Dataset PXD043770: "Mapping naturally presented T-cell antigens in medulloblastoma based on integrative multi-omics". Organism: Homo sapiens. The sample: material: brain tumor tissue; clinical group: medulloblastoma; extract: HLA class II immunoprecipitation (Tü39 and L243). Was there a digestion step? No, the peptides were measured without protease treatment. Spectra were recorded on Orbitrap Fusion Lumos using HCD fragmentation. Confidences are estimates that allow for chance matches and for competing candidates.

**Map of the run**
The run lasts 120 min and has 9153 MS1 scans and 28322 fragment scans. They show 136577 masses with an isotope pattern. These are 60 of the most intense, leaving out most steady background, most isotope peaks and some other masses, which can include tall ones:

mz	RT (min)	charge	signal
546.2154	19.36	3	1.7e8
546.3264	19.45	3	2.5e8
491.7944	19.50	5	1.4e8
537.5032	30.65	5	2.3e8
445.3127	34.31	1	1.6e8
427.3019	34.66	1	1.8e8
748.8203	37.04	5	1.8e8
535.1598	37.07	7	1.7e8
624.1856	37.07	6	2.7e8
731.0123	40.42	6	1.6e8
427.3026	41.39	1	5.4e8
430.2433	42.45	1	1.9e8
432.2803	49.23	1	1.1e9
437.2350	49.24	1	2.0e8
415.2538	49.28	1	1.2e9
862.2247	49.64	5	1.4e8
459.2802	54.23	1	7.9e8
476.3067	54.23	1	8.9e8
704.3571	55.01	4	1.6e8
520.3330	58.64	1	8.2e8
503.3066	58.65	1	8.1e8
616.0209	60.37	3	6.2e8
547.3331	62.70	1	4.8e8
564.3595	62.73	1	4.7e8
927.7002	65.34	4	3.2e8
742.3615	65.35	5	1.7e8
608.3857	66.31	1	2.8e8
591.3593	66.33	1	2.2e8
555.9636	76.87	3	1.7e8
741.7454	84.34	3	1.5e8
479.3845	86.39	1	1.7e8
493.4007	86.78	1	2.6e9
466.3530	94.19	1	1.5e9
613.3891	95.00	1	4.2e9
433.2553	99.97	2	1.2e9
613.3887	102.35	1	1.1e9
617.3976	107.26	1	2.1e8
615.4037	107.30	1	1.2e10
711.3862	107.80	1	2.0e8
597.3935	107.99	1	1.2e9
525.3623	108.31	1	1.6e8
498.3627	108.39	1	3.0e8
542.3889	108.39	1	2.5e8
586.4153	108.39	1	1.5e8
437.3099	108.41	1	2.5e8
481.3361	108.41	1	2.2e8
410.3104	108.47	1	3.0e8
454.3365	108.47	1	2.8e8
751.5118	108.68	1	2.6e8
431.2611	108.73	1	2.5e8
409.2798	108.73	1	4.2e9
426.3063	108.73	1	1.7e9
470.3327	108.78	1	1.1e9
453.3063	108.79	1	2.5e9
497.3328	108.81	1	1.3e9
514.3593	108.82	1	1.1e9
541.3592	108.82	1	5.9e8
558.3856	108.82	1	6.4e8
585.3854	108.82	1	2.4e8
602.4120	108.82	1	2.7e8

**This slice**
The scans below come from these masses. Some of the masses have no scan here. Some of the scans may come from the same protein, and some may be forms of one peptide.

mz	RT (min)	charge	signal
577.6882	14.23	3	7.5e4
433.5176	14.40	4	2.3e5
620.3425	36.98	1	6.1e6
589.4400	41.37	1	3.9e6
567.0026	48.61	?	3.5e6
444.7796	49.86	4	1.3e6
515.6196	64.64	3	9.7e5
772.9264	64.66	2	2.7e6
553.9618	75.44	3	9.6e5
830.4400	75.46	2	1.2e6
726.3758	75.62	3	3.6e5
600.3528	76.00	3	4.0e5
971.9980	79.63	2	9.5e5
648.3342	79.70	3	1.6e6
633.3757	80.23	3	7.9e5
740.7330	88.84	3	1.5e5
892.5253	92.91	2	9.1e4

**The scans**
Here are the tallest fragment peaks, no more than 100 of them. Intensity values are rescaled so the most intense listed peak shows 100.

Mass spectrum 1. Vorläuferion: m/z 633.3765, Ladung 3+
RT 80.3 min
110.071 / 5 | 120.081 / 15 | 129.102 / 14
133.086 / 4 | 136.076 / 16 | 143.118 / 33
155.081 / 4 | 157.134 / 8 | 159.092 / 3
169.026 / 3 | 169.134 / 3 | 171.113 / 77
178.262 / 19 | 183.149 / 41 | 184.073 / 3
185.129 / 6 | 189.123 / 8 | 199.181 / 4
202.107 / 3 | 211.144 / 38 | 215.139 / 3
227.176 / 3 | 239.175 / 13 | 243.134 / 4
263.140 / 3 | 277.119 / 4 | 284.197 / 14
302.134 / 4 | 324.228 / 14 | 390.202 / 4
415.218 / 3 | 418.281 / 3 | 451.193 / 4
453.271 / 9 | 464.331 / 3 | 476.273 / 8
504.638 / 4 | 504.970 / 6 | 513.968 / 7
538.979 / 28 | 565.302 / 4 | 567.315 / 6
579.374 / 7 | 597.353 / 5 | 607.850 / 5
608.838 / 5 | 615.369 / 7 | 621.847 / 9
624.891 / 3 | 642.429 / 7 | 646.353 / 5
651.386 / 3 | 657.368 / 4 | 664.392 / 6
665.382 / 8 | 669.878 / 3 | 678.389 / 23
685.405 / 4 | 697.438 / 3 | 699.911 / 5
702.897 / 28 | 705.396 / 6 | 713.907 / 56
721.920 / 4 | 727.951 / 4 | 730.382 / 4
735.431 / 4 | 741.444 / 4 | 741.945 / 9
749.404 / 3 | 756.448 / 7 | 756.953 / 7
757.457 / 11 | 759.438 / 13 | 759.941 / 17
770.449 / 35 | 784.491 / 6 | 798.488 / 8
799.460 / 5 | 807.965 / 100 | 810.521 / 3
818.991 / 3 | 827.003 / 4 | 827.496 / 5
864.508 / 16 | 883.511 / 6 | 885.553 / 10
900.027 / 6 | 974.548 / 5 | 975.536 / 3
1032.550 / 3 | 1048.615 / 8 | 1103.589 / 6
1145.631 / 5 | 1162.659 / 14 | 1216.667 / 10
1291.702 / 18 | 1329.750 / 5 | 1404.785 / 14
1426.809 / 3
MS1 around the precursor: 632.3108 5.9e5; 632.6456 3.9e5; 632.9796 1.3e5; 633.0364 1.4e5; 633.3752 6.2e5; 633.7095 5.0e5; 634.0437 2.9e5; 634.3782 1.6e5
Identified fragments:
189.123: y2
642.429: y6
757.457: y7
885.553: y8
1048.615: y9
1162.659: y10
1291.702: y11
646.353: y11++
1404.785: y12
702.897: y12++
759.438: y13++
807.965: y14++
538.979: y14+++
864.508: y15++
900.027: y16++
171.113: b2
284.197: b3
1145.631: y10-NH3
143.118: a2
324.228: int LPI
453.271: int PIIE
567.315: int PIIEN
730.382: int PIIENY
136.076: immonium Y
759.941: y13++ 13C
Proposed peptide: VALPIIENYKDRLLAIG
Probability correct: 99%
Could also be: -

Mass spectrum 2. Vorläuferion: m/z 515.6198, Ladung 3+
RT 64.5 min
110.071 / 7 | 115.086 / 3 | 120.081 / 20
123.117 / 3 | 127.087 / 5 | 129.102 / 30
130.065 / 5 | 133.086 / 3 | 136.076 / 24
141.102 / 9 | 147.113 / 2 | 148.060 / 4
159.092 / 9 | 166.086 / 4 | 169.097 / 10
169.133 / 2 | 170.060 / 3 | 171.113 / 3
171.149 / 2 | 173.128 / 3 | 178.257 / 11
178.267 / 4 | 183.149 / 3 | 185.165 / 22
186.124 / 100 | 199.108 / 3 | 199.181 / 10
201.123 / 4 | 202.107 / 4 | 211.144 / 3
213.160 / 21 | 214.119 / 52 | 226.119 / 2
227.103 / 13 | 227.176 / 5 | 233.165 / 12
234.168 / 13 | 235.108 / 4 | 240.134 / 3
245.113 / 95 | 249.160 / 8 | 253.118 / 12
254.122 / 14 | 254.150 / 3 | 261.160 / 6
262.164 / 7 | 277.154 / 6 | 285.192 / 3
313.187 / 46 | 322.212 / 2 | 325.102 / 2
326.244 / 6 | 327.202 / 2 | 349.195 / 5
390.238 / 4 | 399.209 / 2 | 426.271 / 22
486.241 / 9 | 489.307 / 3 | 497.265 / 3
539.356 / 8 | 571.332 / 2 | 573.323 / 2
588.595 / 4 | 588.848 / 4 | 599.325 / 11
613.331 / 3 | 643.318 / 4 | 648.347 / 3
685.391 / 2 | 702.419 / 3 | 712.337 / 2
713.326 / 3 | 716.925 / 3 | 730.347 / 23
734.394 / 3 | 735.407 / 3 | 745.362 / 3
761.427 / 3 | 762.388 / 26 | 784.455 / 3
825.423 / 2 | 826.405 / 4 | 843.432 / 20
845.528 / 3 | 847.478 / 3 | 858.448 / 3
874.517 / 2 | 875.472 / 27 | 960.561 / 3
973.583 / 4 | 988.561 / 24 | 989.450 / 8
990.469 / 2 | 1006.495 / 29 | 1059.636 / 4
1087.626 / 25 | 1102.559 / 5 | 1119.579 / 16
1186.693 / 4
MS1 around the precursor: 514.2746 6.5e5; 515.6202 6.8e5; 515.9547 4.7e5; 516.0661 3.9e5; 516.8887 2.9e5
Identified fragments:
148.060: y1
245.113: y2
643.318: y6
730.347: y7
843.432: y8
1006.495: y9
1119.579: y10
214.119: b2
313.187: b3
426.271: b4
539.356: b5
702.419: b6
1186.693: b11
227.103: y2-H2O
712.337: y7-H2O
713.326: y7-NH3
825.423: y8-H2O
826.405: y8-NH3
1102.559: y10-NH3
685.391: b6-NH3
186.124: a2
285.192: a3
173.128: int LS-CO
185.165: int VI-CO
199.181: int II-CO
201.123: int LS
213.160: int VI
227.176: int II
249.160: int IY-CO
277.154: int IY
326.244: int VII
390.238: int IIY
399.209: int RAGN
489.307: int VIIY
136.076: immonium Y
Proposed peptide: NVVIIYLSRAGNPE
Probability correct: 99%
Could also be: -

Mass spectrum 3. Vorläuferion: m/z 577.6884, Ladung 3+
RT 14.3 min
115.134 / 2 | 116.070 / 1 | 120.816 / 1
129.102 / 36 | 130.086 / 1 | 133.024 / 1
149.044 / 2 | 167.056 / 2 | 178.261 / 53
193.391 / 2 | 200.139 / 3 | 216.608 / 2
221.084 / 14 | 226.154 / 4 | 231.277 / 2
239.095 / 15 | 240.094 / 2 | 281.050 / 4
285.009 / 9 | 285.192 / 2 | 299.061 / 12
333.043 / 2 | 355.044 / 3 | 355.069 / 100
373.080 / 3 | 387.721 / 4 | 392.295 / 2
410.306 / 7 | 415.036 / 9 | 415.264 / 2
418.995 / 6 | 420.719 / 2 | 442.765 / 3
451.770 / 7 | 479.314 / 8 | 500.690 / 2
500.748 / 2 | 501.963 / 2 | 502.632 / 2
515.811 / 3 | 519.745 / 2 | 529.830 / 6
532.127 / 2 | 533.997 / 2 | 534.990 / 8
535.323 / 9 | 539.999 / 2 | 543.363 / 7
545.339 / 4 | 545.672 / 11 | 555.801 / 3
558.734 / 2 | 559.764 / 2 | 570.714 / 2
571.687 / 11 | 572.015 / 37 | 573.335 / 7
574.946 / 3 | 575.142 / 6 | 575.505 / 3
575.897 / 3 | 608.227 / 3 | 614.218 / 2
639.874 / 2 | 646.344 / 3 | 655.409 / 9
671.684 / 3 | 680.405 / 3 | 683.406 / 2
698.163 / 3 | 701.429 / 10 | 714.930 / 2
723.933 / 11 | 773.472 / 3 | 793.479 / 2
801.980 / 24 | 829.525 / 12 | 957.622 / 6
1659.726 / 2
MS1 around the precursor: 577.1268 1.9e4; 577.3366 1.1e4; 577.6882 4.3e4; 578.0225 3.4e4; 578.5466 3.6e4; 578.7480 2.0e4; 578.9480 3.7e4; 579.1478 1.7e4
Identified fragments:
116.070: y1
573.335: y5
701.429: y6
829.525: y7
415.264: y7++
957.622: y8
479.314: y8++
543.363: y9++
655.409: y11++
723.933: y12++
773.472: y13++
801.980: y14++
534.990: y14+++
285.192: b3
646.344: b6
387.721: b7++
451.770: b8++
515.811: b9++
714.930: y12-H2O++
793.479: y14-NH3++
442.765: b8-H2O++
571.687: parent-H2O+++
572.015: parent-NH3+++
535.323: y14+++ 13C
Proposed peptide: KGVHSHKKKKIRTSP
Probability correct: 99%
Could also be: -

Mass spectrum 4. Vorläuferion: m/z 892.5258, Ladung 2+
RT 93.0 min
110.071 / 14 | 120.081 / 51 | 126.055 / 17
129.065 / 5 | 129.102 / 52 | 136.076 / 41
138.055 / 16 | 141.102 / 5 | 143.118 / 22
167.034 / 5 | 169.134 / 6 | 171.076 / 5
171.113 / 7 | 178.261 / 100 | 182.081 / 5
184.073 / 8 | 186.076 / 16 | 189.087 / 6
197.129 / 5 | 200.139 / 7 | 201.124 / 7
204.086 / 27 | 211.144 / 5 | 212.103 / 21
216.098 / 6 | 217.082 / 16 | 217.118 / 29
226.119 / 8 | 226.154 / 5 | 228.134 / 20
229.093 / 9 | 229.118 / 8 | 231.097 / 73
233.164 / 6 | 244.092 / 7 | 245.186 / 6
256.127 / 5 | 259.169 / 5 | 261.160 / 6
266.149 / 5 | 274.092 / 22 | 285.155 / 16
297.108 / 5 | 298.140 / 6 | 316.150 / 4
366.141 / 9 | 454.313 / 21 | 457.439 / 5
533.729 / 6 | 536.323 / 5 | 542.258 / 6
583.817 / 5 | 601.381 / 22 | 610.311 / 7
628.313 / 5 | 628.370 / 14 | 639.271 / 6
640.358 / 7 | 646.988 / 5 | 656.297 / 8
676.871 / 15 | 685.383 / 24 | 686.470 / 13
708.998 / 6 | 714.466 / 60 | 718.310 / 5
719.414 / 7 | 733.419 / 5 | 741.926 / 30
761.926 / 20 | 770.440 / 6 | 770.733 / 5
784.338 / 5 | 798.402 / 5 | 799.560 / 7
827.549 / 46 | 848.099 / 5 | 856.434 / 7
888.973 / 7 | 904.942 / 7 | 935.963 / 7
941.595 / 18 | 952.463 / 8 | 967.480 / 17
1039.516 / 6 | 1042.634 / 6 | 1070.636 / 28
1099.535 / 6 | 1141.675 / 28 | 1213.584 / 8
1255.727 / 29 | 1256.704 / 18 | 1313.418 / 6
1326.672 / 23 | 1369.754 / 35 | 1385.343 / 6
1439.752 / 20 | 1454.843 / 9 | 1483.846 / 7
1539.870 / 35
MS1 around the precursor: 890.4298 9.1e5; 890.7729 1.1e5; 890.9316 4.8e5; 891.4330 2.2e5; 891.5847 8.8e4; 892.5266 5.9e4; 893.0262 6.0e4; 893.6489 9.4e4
Identified fragments:
245.186: y2
454.313: b4
601.381: b5
714.466: b6
827.549: b7
941.595: b8
1070.636: b9
1141.675: b10
1255.727: b11
1369.754: b12
685.383: b12++
741.926: b13++
1539.870: b14
770.440: b14++
676.871: b12-NH3++
733.419: b13-NH3++
761.926: b14-NH3++
686.470: a6
799.560: a7
285.155: int NLG
120.081: immonium F
Proposed peptide: LRAIFILNEANNLGLL
Probability correct: 99%
Could also be: -
Probable second peptide in the scan: ATNGVIHYIDELLIPD (2+, m/z 891.97): y2 231.097, b8 856.434, b11 1213.584, b12 1326.672, b13 1439.752

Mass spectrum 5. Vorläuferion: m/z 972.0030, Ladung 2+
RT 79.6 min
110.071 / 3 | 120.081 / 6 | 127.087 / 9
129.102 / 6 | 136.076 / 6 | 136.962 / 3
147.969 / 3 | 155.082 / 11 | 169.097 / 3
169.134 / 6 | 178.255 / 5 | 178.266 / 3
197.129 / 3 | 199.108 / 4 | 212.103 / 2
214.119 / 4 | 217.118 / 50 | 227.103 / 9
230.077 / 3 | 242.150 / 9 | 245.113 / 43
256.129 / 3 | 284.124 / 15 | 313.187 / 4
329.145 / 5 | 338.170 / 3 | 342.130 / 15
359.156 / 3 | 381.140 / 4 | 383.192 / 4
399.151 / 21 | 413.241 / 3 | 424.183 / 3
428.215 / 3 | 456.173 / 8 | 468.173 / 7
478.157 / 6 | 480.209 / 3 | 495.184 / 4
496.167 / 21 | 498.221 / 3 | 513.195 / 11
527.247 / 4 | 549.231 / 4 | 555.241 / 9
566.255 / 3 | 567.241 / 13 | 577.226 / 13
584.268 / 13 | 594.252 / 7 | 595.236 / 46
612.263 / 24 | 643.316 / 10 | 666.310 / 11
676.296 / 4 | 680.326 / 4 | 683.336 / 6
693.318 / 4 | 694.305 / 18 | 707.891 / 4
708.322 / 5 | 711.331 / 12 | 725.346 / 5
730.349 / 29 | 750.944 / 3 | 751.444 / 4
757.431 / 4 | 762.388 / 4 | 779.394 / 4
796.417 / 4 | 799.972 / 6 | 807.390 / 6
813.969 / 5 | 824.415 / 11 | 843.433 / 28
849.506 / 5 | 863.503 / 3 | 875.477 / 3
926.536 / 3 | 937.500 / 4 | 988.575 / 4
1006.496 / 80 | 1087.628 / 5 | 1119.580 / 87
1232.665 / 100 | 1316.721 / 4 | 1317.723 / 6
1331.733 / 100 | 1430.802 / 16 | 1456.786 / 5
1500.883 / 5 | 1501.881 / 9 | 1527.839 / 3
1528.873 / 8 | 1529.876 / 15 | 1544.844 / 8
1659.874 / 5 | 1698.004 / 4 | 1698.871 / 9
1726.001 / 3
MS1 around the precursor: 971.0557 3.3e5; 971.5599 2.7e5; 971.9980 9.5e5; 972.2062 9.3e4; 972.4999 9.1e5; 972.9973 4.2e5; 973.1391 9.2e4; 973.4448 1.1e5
Against scan 2, this peptide measures about 398.15 Da heavier. The peaks in common include scan 2's y2, y6, y7, y8, y9 and y10. Shifted by that mass: scan 2's b2 to 612.263 (b6 here), b3 to 711.331 (b7 here), b4 to 824.415 (b8 here), b5 to 937.500 (b9 here).
Identified fragments:
245.113: y2
359.156: y3
643.316: y6
730.349: y7
843.433: y8
1006.496: y9
1119.580: y10
1232.665: y11
1331.733: y12
1430.802: y13
1544.844: y14
1659.874: y15
155.082: b2
284.124: b3
399.151: b4
513.195: b5
612.263: b6
711.331: b7
824.415: b8
937.500: b9
1456.786: b13
1698.871: b16
227.103: y2-H2O
342.130: y3-NH3
381.140: b4-H2O
495.184: b5-H2O
496.167: b5-NH3
594.252: b6-H2O
595.236: b6-NH3
693.318: b7-H2O
694.305: b7-NH3
807.390: b8-NH3
127.087: a2
256.129: a3
584.268: a6
683.336: a7
796.417: a8
212.103: int NP
214.119: int NV
230.077: int DN
313.187: int NVV
329.145: int DNV
428.215: int DNVV
456.173: int PEDN
555.241: int PEDNV
136.076: immonium Y
Proposed peptide: GPEDNVVIIYLSRAGNPE
Probability correct: 90%
Could also be: -

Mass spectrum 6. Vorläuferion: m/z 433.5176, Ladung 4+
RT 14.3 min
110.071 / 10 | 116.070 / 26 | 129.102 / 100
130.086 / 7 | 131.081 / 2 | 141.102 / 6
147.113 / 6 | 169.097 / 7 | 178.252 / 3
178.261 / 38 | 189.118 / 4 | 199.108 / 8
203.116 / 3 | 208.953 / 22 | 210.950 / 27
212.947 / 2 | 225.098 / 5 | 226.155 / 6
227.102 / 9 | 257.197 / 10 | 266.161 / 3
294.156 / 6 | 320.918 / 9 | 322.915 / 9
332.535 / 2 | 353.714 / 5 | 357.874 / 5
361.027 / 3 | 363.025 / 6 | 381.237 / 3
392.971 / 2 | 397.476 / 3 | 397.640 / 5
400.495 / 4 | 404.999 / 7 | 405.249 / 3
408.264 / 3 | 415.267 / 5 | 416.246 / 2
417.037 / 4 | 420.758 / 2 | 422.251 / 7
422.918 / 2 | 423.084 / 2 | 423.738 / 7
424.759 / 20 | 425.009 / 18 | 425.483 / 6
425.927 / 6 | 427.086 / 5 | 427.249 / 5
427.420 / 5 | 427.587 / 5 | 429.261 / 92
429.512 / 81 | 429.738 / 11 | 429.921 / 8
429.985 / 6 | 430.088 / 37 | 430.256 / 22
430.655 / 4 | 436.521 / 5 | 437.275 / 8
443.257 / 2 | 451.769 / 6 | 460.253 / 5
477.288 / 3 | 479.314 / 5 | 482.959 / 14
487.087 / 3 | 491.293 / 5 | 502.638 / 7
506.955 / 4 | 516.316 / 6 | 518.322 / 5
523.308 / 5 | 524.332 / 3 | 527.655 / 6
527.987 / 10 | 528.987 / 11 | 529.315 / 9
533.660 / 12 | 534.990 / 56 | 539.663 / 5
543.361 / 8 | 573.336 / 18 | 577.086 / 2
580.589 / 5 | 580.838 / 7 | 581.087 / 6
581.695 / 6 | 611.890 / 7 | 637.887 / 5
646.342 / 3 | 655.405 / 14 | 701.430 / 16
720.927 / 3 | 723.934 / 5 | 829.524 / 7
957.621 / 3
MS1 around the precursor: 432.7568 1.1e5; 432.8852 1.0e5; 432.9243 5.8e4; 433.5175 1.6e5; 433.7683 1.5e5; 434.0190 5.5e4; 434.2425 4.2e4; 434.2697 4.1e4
Same neutral mass as scan 3, at another charge and at about the same time. The peaks in common include scan 3's y7, y7++, y8, y8++, y9++, y11++, y12++ and y14+++.
Identified fragments:
116.070: y1
460.253: y4
573.336: y5
701.430: y6
829.524: y7
415.267: y7++
957.621: y8
479.314: y8++
543.361: y9++
611.890: y10++
408.264: y10+++
655.405: y11++
437.275: y11+++
723.934: y12++
482.959: y12+++
534.990: y14+++
422.251: b4
646.342: b6
451.769: b8++
169.097: b2-NH3
203.116: b4-NH3++
443.257: b8-NH3++
257.197: a3
429.261: parent-NH3++++
294.156: int GVH
110.071: immonium H
429.512: parent-NH3++++ 13C
Proposed peptide: KGVHSHKKKKIRTSP
Probability correct: 99%
Could also be: -

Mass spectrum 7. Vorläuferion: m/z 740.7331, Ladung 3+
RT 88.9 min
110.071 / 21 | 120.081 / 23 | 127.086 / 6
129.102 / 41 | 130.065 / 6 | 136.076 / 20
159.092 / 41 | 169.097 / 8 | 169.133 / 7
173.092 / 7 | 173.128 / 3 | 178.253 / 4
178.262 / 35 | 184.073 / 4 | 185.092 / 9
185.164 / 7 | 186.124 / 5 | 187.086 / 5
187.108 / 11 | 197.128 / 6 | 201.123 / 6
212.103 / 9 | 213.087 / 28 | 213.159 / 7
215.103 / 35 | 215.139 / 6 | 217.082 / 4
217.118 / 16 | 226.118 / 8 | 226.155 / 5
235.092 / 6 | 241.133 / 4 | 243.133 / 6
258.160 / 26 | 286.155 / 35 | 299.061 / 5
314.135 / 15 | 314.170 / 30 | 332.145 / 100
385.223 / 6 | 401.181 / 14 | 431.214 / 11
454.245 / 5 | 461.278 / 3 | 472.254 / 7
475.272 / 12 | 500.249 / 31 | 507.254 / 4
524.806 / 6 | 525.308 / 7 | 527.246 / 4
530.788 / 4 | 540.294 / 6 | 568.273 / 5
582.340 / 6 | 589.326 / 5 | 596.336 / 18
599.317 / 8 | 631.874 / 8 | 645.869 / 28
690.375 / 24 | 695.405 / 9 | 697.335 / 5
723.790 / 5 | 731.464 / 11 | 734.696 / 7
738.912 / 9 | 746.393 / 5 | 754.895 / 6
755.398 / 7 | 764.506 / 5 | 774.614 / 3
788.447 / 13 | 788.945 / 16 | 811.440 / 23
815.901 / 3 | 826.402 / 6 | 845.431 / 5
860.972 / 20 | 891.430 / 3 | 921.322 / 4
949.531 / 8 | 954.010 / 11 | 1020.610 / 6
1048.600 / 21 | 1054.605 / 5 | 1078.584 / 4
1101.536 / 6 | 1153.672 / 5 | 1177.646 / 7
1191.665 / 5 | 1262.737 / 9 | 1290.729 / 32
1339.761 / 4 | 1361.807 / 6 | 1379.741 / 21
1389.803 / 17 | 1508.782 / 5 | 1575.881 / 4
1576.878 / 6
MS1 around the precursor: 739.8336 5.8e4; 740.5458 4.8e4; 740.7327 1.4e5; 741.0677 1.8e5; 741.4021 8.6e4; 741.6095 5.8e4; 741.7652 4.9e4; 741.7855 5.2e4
Identified fragments:
235.092: y2
332.145: y3
431.214: y4
568.273: y5
1379.741: y12
690.375: y12++
1508.782: y13
754.895: y13++
811.440: y14++
860.972: y15++
954.010: y16++
215.103: b2
314.170: b3
500.249: b4
599.317: b5
217.082: y2-H2O
314.135: y3-H2O
187.108: a2
472.254: a4
385.223: int VWV
401.181: int DVW
110.071: immonium H
120.081: immonium F
159.092: immonium W
755.398: y13++ 13C
Proposed peptide: VDVWVIEPQGLRFLHVPDT
Probability correct: 99%
Could also be: -

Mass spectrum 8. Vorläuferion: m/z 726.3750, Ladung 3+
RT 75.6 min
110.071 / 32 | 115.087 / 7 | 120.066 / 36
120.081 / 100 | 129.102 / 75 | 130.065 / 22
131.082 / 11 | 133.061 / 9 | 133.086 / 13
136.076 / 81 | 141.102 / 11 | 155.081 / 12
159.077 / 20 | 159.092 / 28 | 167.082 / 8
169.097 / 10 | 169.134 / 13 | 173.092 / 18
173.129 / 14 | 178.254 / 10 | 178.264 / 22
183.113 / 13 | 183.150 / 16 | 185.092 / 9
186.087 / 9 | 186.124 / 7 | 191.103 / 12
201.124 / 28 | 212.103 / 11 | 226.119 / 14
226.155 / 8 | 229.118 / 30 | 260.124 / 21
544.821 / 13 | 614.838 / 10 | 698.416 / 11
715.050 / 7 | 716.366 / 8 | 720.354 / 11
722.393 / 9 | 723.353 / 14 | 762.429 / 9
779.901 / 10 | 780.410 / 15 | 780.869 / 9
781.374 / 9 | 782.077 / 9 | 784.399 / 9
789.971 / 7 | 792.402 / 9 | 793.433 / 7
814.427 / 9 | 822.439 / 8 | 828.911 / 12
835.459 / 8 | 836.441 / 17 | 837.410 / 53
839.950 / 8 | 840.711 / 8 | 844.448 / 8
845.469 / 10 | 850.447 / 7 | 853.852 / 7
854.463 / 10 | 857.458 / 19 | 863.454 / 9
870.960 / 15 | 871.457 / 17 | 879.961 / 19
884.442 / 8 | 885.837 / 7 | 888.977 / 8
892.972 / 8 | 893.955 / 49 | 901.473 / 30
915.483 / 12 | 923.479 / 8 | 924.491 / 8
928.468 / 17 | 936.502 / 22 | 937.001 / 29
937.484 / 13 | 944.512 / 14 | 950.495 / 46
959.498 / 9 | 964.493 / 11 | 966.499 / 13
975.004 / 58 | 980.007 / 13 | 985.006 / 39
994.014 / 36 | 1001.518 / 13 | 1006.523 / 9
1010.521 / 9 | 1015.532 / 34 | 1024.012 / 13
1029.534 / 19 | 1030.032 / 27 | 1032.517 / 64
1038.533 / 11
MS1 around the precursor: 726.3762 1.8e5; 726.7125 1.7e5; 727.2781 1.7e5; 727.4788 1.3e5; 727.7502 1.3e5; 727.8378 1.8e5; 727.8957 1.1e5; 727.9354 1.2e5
Identified fragments:
120.066: y1
191.103: y2
844.448: y14++
901.473: y15++
975.004: y16++
1032.517: y17++
229.118: b2
1001.518: b8
779.901: b12++
837.410: b13++
893.955: b14++
950.495: b15++
994.014: b16++
1029.534: b17++
173.092: y2-H2O
260.124: y3-H2O
871.457: y8-H2O
966.499: y16-NH3++
1024.012: y17-NH3++
985.006: b16-H2O++
201.124: a2
131.082: int SA-CO
159.077: int SA
120.081: immonium F
159.092: immonium W
780.410: b12++ 13C
1030.032: b17++ 13C
Proposed peptide: IDFNQNIRTWRNDLISAT
Probability correct: 99%
Could also be: -

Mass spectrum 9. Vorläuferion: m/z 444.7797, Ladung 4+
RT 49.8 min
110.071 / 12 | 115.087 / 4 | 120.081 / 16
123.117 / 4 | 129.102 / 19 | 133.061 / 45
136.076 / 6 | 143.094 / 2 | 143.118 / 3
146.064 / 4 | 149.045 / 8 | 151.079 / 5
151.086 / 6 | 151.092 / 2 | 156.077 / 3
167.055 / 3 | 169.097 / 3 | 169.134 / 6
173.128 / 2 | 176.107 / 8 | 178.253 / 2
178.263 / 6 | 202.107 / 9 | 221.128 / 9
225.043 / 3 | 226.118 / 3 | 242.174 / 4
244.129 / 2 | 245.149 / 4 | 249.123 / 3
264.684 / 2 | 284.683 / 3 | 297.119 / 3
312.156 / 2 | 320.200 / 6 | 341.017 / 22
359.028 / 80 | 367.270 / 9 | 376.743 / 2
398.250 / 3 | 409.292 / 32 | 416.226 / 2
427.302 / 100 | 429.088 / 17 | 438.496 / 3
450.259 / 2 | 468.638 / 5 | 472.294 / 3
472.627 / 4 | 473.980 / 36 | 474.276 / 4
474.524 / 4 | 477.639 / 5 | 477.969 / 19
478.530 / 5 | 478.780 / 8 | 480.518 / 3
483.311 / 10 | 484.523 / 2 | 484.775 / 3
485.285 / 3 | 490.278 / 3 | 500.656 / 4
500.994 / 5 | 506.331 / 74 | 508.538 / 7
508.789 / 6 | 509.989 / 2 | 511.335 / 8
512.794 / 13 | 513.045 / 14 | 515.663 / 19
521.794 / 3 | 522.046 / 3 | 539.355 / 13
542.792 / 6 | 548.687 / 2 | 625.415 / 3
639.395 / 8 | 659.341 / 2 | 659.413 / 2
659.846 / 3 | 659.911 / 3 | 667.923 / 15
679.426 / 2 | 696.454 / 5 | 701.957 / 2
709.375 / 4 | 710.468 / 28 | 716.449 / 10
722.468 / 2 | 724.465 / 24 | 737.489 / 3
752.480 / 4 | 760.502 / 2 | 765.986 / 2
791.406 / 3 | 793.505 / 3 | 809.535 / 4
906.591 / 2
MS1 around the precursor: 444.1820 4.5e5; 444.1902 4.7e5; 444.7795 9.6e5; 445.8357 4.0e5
Identified fragments:
133.061: y1
398.250: b3
511.335: b4
639.395: b5
320.200: b5++
752.480: b6
376.743: b6++
667.923: b11++
724.465: b12++
483.311: b12+++
515.663: b13+++
548.687: b14+++
312.156: y3-NH3
659.413: b11-NH3++
659.911: b11-NH3++ 13C
Proposed peptide: IRQIQLAKRLNLPVN
Probability correct: 99%
Could also be: -

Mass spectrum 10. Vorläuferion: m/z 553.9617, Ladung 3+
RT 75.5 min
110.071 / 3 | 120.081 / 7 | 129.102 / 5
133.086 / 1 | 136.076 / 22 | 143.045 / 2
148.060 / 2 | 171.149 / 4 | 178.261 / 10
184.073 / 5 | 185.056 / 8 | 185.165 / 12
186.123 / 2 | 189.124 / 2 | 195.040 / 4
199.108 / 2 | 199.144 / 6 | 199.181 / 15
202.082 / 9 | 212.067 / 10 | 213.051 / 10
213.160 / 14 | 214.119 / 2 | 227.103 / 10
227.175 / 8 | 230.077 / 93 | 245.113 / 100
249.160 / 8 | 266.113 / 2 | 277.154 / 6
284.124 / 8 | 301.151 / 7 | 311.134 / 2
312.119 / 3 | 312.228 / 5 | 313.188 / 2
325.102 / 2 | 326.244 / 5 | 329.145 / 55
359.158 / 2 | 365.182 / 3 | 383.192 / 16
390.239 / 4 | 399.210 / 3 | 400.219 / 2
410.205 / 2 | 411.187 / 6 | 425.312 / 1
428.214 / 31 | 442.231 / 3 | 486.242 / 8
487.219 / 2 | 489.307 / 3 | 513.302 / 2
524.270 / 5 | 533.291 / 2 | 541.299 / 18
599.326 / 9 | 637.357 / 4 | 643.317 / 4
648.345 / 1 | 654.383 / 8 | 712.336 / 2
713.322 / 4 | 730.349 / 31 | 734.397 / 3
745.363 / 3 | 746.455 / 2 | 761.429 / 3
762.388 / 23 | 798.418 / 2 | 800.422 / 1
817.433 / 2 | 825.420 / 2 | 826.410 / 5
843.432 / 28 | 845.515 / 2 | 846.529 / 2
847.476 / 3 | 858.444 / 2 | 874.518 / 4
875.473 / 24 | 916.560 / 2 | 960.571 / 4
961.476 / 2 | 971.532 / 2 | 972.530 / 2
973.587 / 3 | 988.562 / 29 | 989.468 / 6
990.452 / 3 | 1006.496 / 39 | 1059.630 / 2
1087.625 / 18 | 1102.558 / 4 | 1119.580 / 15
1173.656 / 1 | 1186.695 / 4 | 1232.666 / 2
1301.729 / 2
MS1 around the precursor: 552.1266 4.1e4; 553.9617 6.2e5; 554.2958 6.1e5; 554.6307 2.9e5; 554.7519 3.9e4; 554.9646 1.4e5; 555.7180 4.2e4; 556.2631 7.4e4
Against scan 2, the neutral mass is about 115.03 Da heavier. The peaks in common include scan 2's y1, y2, y6, y7, y8, y9 and y10. Shifted by that mass: that scan's b2 to 329.145 (b3 here), b3 to 428.214 (b4 here), b4 to 541.299 (b5 here), b5 to 654.383 (b6 here), b11 to 1301.729 (b12 here).
Identified fragments:
148.060: y1
245.113: y2
359.158: y3
487.219: y5
643.317: y6
730.349: y7
843.432: y8
1006.496: y9
1119.580: y10
1232.666: y11
230.077: b2
329.145: b3
428.214: b4
541.299: b5
654.383: b6
1173.656: b10
1301.729: b12
227.103: y2-H2O
712.336: y7-H2O
713.322: y7-NH3
825.420: y8-H2O
826.410: y8-NH3
989.468: y9-NH3
1102.558: y10-NH3
212.067: b2-H2O
213.051: b2-NH3
311.134: b3-H2O
312.119: b3-NH3
410.205: b4-H2O
411.187: b4-NH3
524.270: b5-NH3
637.357: b6-NH3
800.422: b7-NH3
202.082: a2
301.151: a3
400.219: a4
513.302: a5
171.149: int VV-CO
185.165: int VI-CO
186.123: int NV-CO
199.144: int VV
199.181: int II-CO
213.160: int VI
214.119: int NV
227.175: int II
249.160: int IY-CO
277.154: int IY
312.228: int VVI
313.188: int NVV
326.244: int VII
390.239: int IIY
399.210: int RAGN
425.312: int VVII
489.307: int VIIY
136.076: immonium Y
Proposed peptide: DNVVIIYLSRAGNPE
Probability correct: 99%
Could also be: -

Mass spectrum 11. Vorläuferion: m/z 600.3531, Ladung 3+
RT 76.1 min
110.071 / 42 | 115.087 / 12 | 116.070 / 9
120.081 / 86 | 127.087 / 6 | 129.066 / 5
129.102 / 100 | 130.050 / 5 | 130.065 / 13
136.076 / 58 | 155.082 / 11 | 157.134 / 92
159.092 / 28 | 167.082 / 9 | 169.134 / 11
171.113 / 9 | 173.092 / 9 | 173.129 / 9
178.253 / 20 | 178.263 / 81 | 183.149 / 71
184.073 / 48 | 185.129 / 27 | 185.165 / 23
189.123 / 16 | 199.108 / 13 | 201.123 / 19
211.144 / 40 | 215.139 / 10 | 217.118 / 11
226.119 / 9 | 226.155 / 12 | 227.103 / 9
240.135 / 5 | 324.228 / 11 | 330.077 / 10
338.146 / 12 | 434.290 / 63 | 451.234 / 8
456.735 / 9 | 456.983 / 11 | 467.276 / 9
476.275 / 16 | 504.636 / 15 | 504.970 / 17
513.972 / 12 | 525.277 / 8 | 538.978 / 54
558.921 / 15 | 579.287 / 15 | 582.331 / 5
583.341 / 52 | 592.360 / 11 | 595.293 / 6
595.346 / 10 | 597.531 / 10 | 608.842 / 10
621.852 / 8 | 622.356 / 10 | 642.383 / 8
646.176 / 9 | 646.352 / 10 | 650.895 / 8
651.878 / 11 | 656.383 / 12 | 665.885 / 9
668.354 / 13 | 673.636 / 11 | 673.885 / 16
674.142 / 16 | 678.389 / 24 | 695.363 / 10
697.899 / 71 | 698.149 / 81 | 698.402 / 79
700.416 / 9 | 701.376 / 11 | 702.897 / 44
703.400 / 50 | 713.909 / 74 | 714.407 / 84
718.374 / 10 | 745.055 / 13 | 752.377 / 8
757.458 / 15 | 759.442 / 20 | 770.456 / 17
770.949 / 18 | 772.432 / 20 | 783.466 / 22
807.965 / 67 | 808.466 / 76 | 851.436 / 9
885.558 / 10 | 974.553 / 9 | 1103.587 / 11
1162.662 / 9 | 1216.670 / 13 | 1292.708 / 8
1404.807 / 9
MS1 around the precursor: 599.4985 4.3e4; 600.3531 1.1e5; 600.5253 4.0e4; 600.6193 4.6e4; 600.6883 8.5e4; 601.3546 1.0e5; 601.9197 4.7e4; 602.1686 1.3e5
Relative to scan 1, this peptide measures about 99.07 Da lighter. Shared peaks include scan 1's y8, y10, y11++, y12, y12++, y13++, y14++ and y14+++. Shifted by that mass: that scan's b3 to 185.129 (b2 here).
Identified fragments:
189.123: y2
757.458: y7
885.558: y8
1162.662: y10
646.352: y11++
1404.807: y12
702.897: y12++
759.442: y13++
807.965: y14++
538.978: y14+++
185.129: b2
713.909: b12++
770.456: b13++
171.113: y2-H2O
157.134: a2
136.076: immonium Y
703.400: y12++ 13C
714.407: b12++ 13C
808.466: y14++ 13C
Proposed peptide: ALPIIENYKDRLLAIG
Probability correct: 99%
Could also be: -

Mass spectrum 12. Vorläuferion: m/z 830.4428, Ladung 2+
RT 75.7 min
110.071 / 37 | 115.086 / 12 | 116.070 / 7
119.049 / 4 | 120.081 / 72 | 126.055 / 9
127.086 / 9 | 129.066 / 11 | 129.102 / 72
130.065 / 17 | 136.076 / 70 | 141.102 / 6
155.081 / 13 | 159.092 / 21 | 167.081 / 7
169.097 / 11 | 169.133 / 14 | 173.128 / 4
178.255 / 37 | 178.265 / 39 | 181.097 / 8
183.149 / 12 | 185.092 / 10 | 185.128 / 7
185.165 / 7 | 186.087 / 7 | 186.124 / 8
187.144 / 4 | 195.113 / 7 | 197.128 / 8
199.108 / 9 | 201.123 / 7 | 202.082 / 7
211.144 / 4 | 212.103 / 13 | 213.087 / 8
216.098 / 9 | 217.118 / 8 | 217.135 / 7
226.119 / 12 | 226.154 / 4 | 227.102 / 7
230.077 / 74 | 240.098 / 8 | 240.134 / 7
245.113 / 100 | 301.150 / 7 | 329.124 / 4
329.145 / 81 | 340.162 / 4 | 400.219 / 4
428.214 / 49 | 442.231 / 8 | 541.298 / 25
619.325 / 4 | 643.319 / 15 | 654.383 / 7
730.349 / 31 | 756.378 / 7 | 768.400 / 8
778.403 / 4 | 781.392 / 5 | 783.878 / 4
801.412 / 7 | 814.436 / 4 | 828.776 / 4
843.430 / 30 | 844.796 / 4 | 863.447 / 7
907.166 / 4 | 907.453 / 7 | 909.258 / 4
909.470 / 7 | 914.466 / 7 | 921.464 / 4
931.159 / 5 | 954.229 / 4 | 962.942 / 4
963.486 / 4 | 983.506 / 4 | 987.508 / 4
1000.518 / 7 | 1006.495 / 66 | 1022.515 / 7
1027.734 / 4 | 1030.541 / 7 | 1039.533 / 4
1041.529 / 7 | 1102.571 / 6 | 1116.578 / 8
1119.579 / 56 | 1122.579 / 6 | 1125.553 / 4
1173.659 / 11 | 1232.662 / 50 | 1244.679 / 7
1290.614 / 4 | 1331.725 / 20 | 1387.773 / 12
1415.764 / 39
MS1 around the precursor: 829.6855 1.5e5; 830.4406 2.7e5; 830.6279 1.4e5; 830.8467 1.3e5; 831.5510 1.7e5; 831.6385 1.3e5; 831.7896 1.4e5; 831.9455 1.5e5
Same neutral mass as scan 10, at another charge and at about the same time. Shared peaks include scan 10's b10, y2, y6, y7, y8, y9, y10 and y11.
Identified fragments:
245.113: y2
643.319: y6
730.349: y7
843.430: y8
1006.495: y9
1119.579: y10
1232.662: y11
1331.725: y12
230.077: b2
329.145: b3
428.214: b4
541.298: b5
654.383: b6
1173.659: b10
1415.764: b13
227.102: y2-H2O
202.082: a2
301.150: a3
400.219: a4
1387.773: a13
129.066: int AG
173.128: int LS-CO
201.123: int LS
212.103: int NP
340.162: int AGNP
136.076: immonium Y
Proposed peptide: DNVVIIYLSRAGNPE
Probability correct: 99%
Could also be: -

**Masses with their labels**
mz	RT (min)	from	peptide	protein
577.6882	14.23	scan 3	KGVHSHKKKKIRTSP	RPL23A
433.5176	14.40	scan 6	KGVHSHKKKKIRTSP	RPL23A
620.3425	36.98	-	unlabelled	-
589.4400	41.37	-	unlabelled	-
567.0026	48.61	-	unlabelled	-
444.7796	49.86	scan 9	IRQIQLAKRLNLPVN	TATDN3
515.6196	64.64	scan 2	NVVIIYLSRAGNPE	ISLR
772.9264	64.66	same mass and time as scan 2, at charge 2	NVVIIYLSRAGNPE	ISLR
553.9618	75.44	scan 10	DNVVIIYLSRAGNPE	ISLR
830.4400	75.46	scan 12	DNVVIIYLSRAGNPE	ISLR
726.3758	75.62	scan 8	IDFNQNIRTWRNDLISAT	ITIH2
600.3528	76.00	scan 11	ALPIIENYKDRLLAIG	TATDN3
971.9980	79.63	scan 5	GPEDNVVIIYLSRAGNPE	ISLR
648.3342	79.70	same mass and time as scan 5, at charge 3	GPEDNVVIIYLSRAGNPE	ISLR
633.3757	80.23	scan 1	VALPIIENYKDRLLAIG	TATDN3
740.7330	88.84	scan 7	VDVWVIEPQGLRFLHVPDT	ITIH2
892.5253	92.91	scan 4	LRAIFILNEANNLGLL	ITIH2

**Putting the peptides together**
- Scans 1, 9 and 11: 3 peptides of Deoxyribonuclease TATDN3 (TATDN3, Q17R31). These scans cover residues 90-106 and 131-145 of its 274 residues.
- Scans 2, 5, 10 and 12: 3 peptides of Immunoglobulin superfamily containing leucine-rich repeat protein (ISLR, O14498). These scans cover residues 380-397 of its 428 residues.
- Scans 4, 7 and 8: 3 peptides of Inter-alpha-trypsin inhibitor heavy chain H2 (ITIH2, P19823). These scans cover residues 211-229, 349-366 and 393-408 of its 946 residues.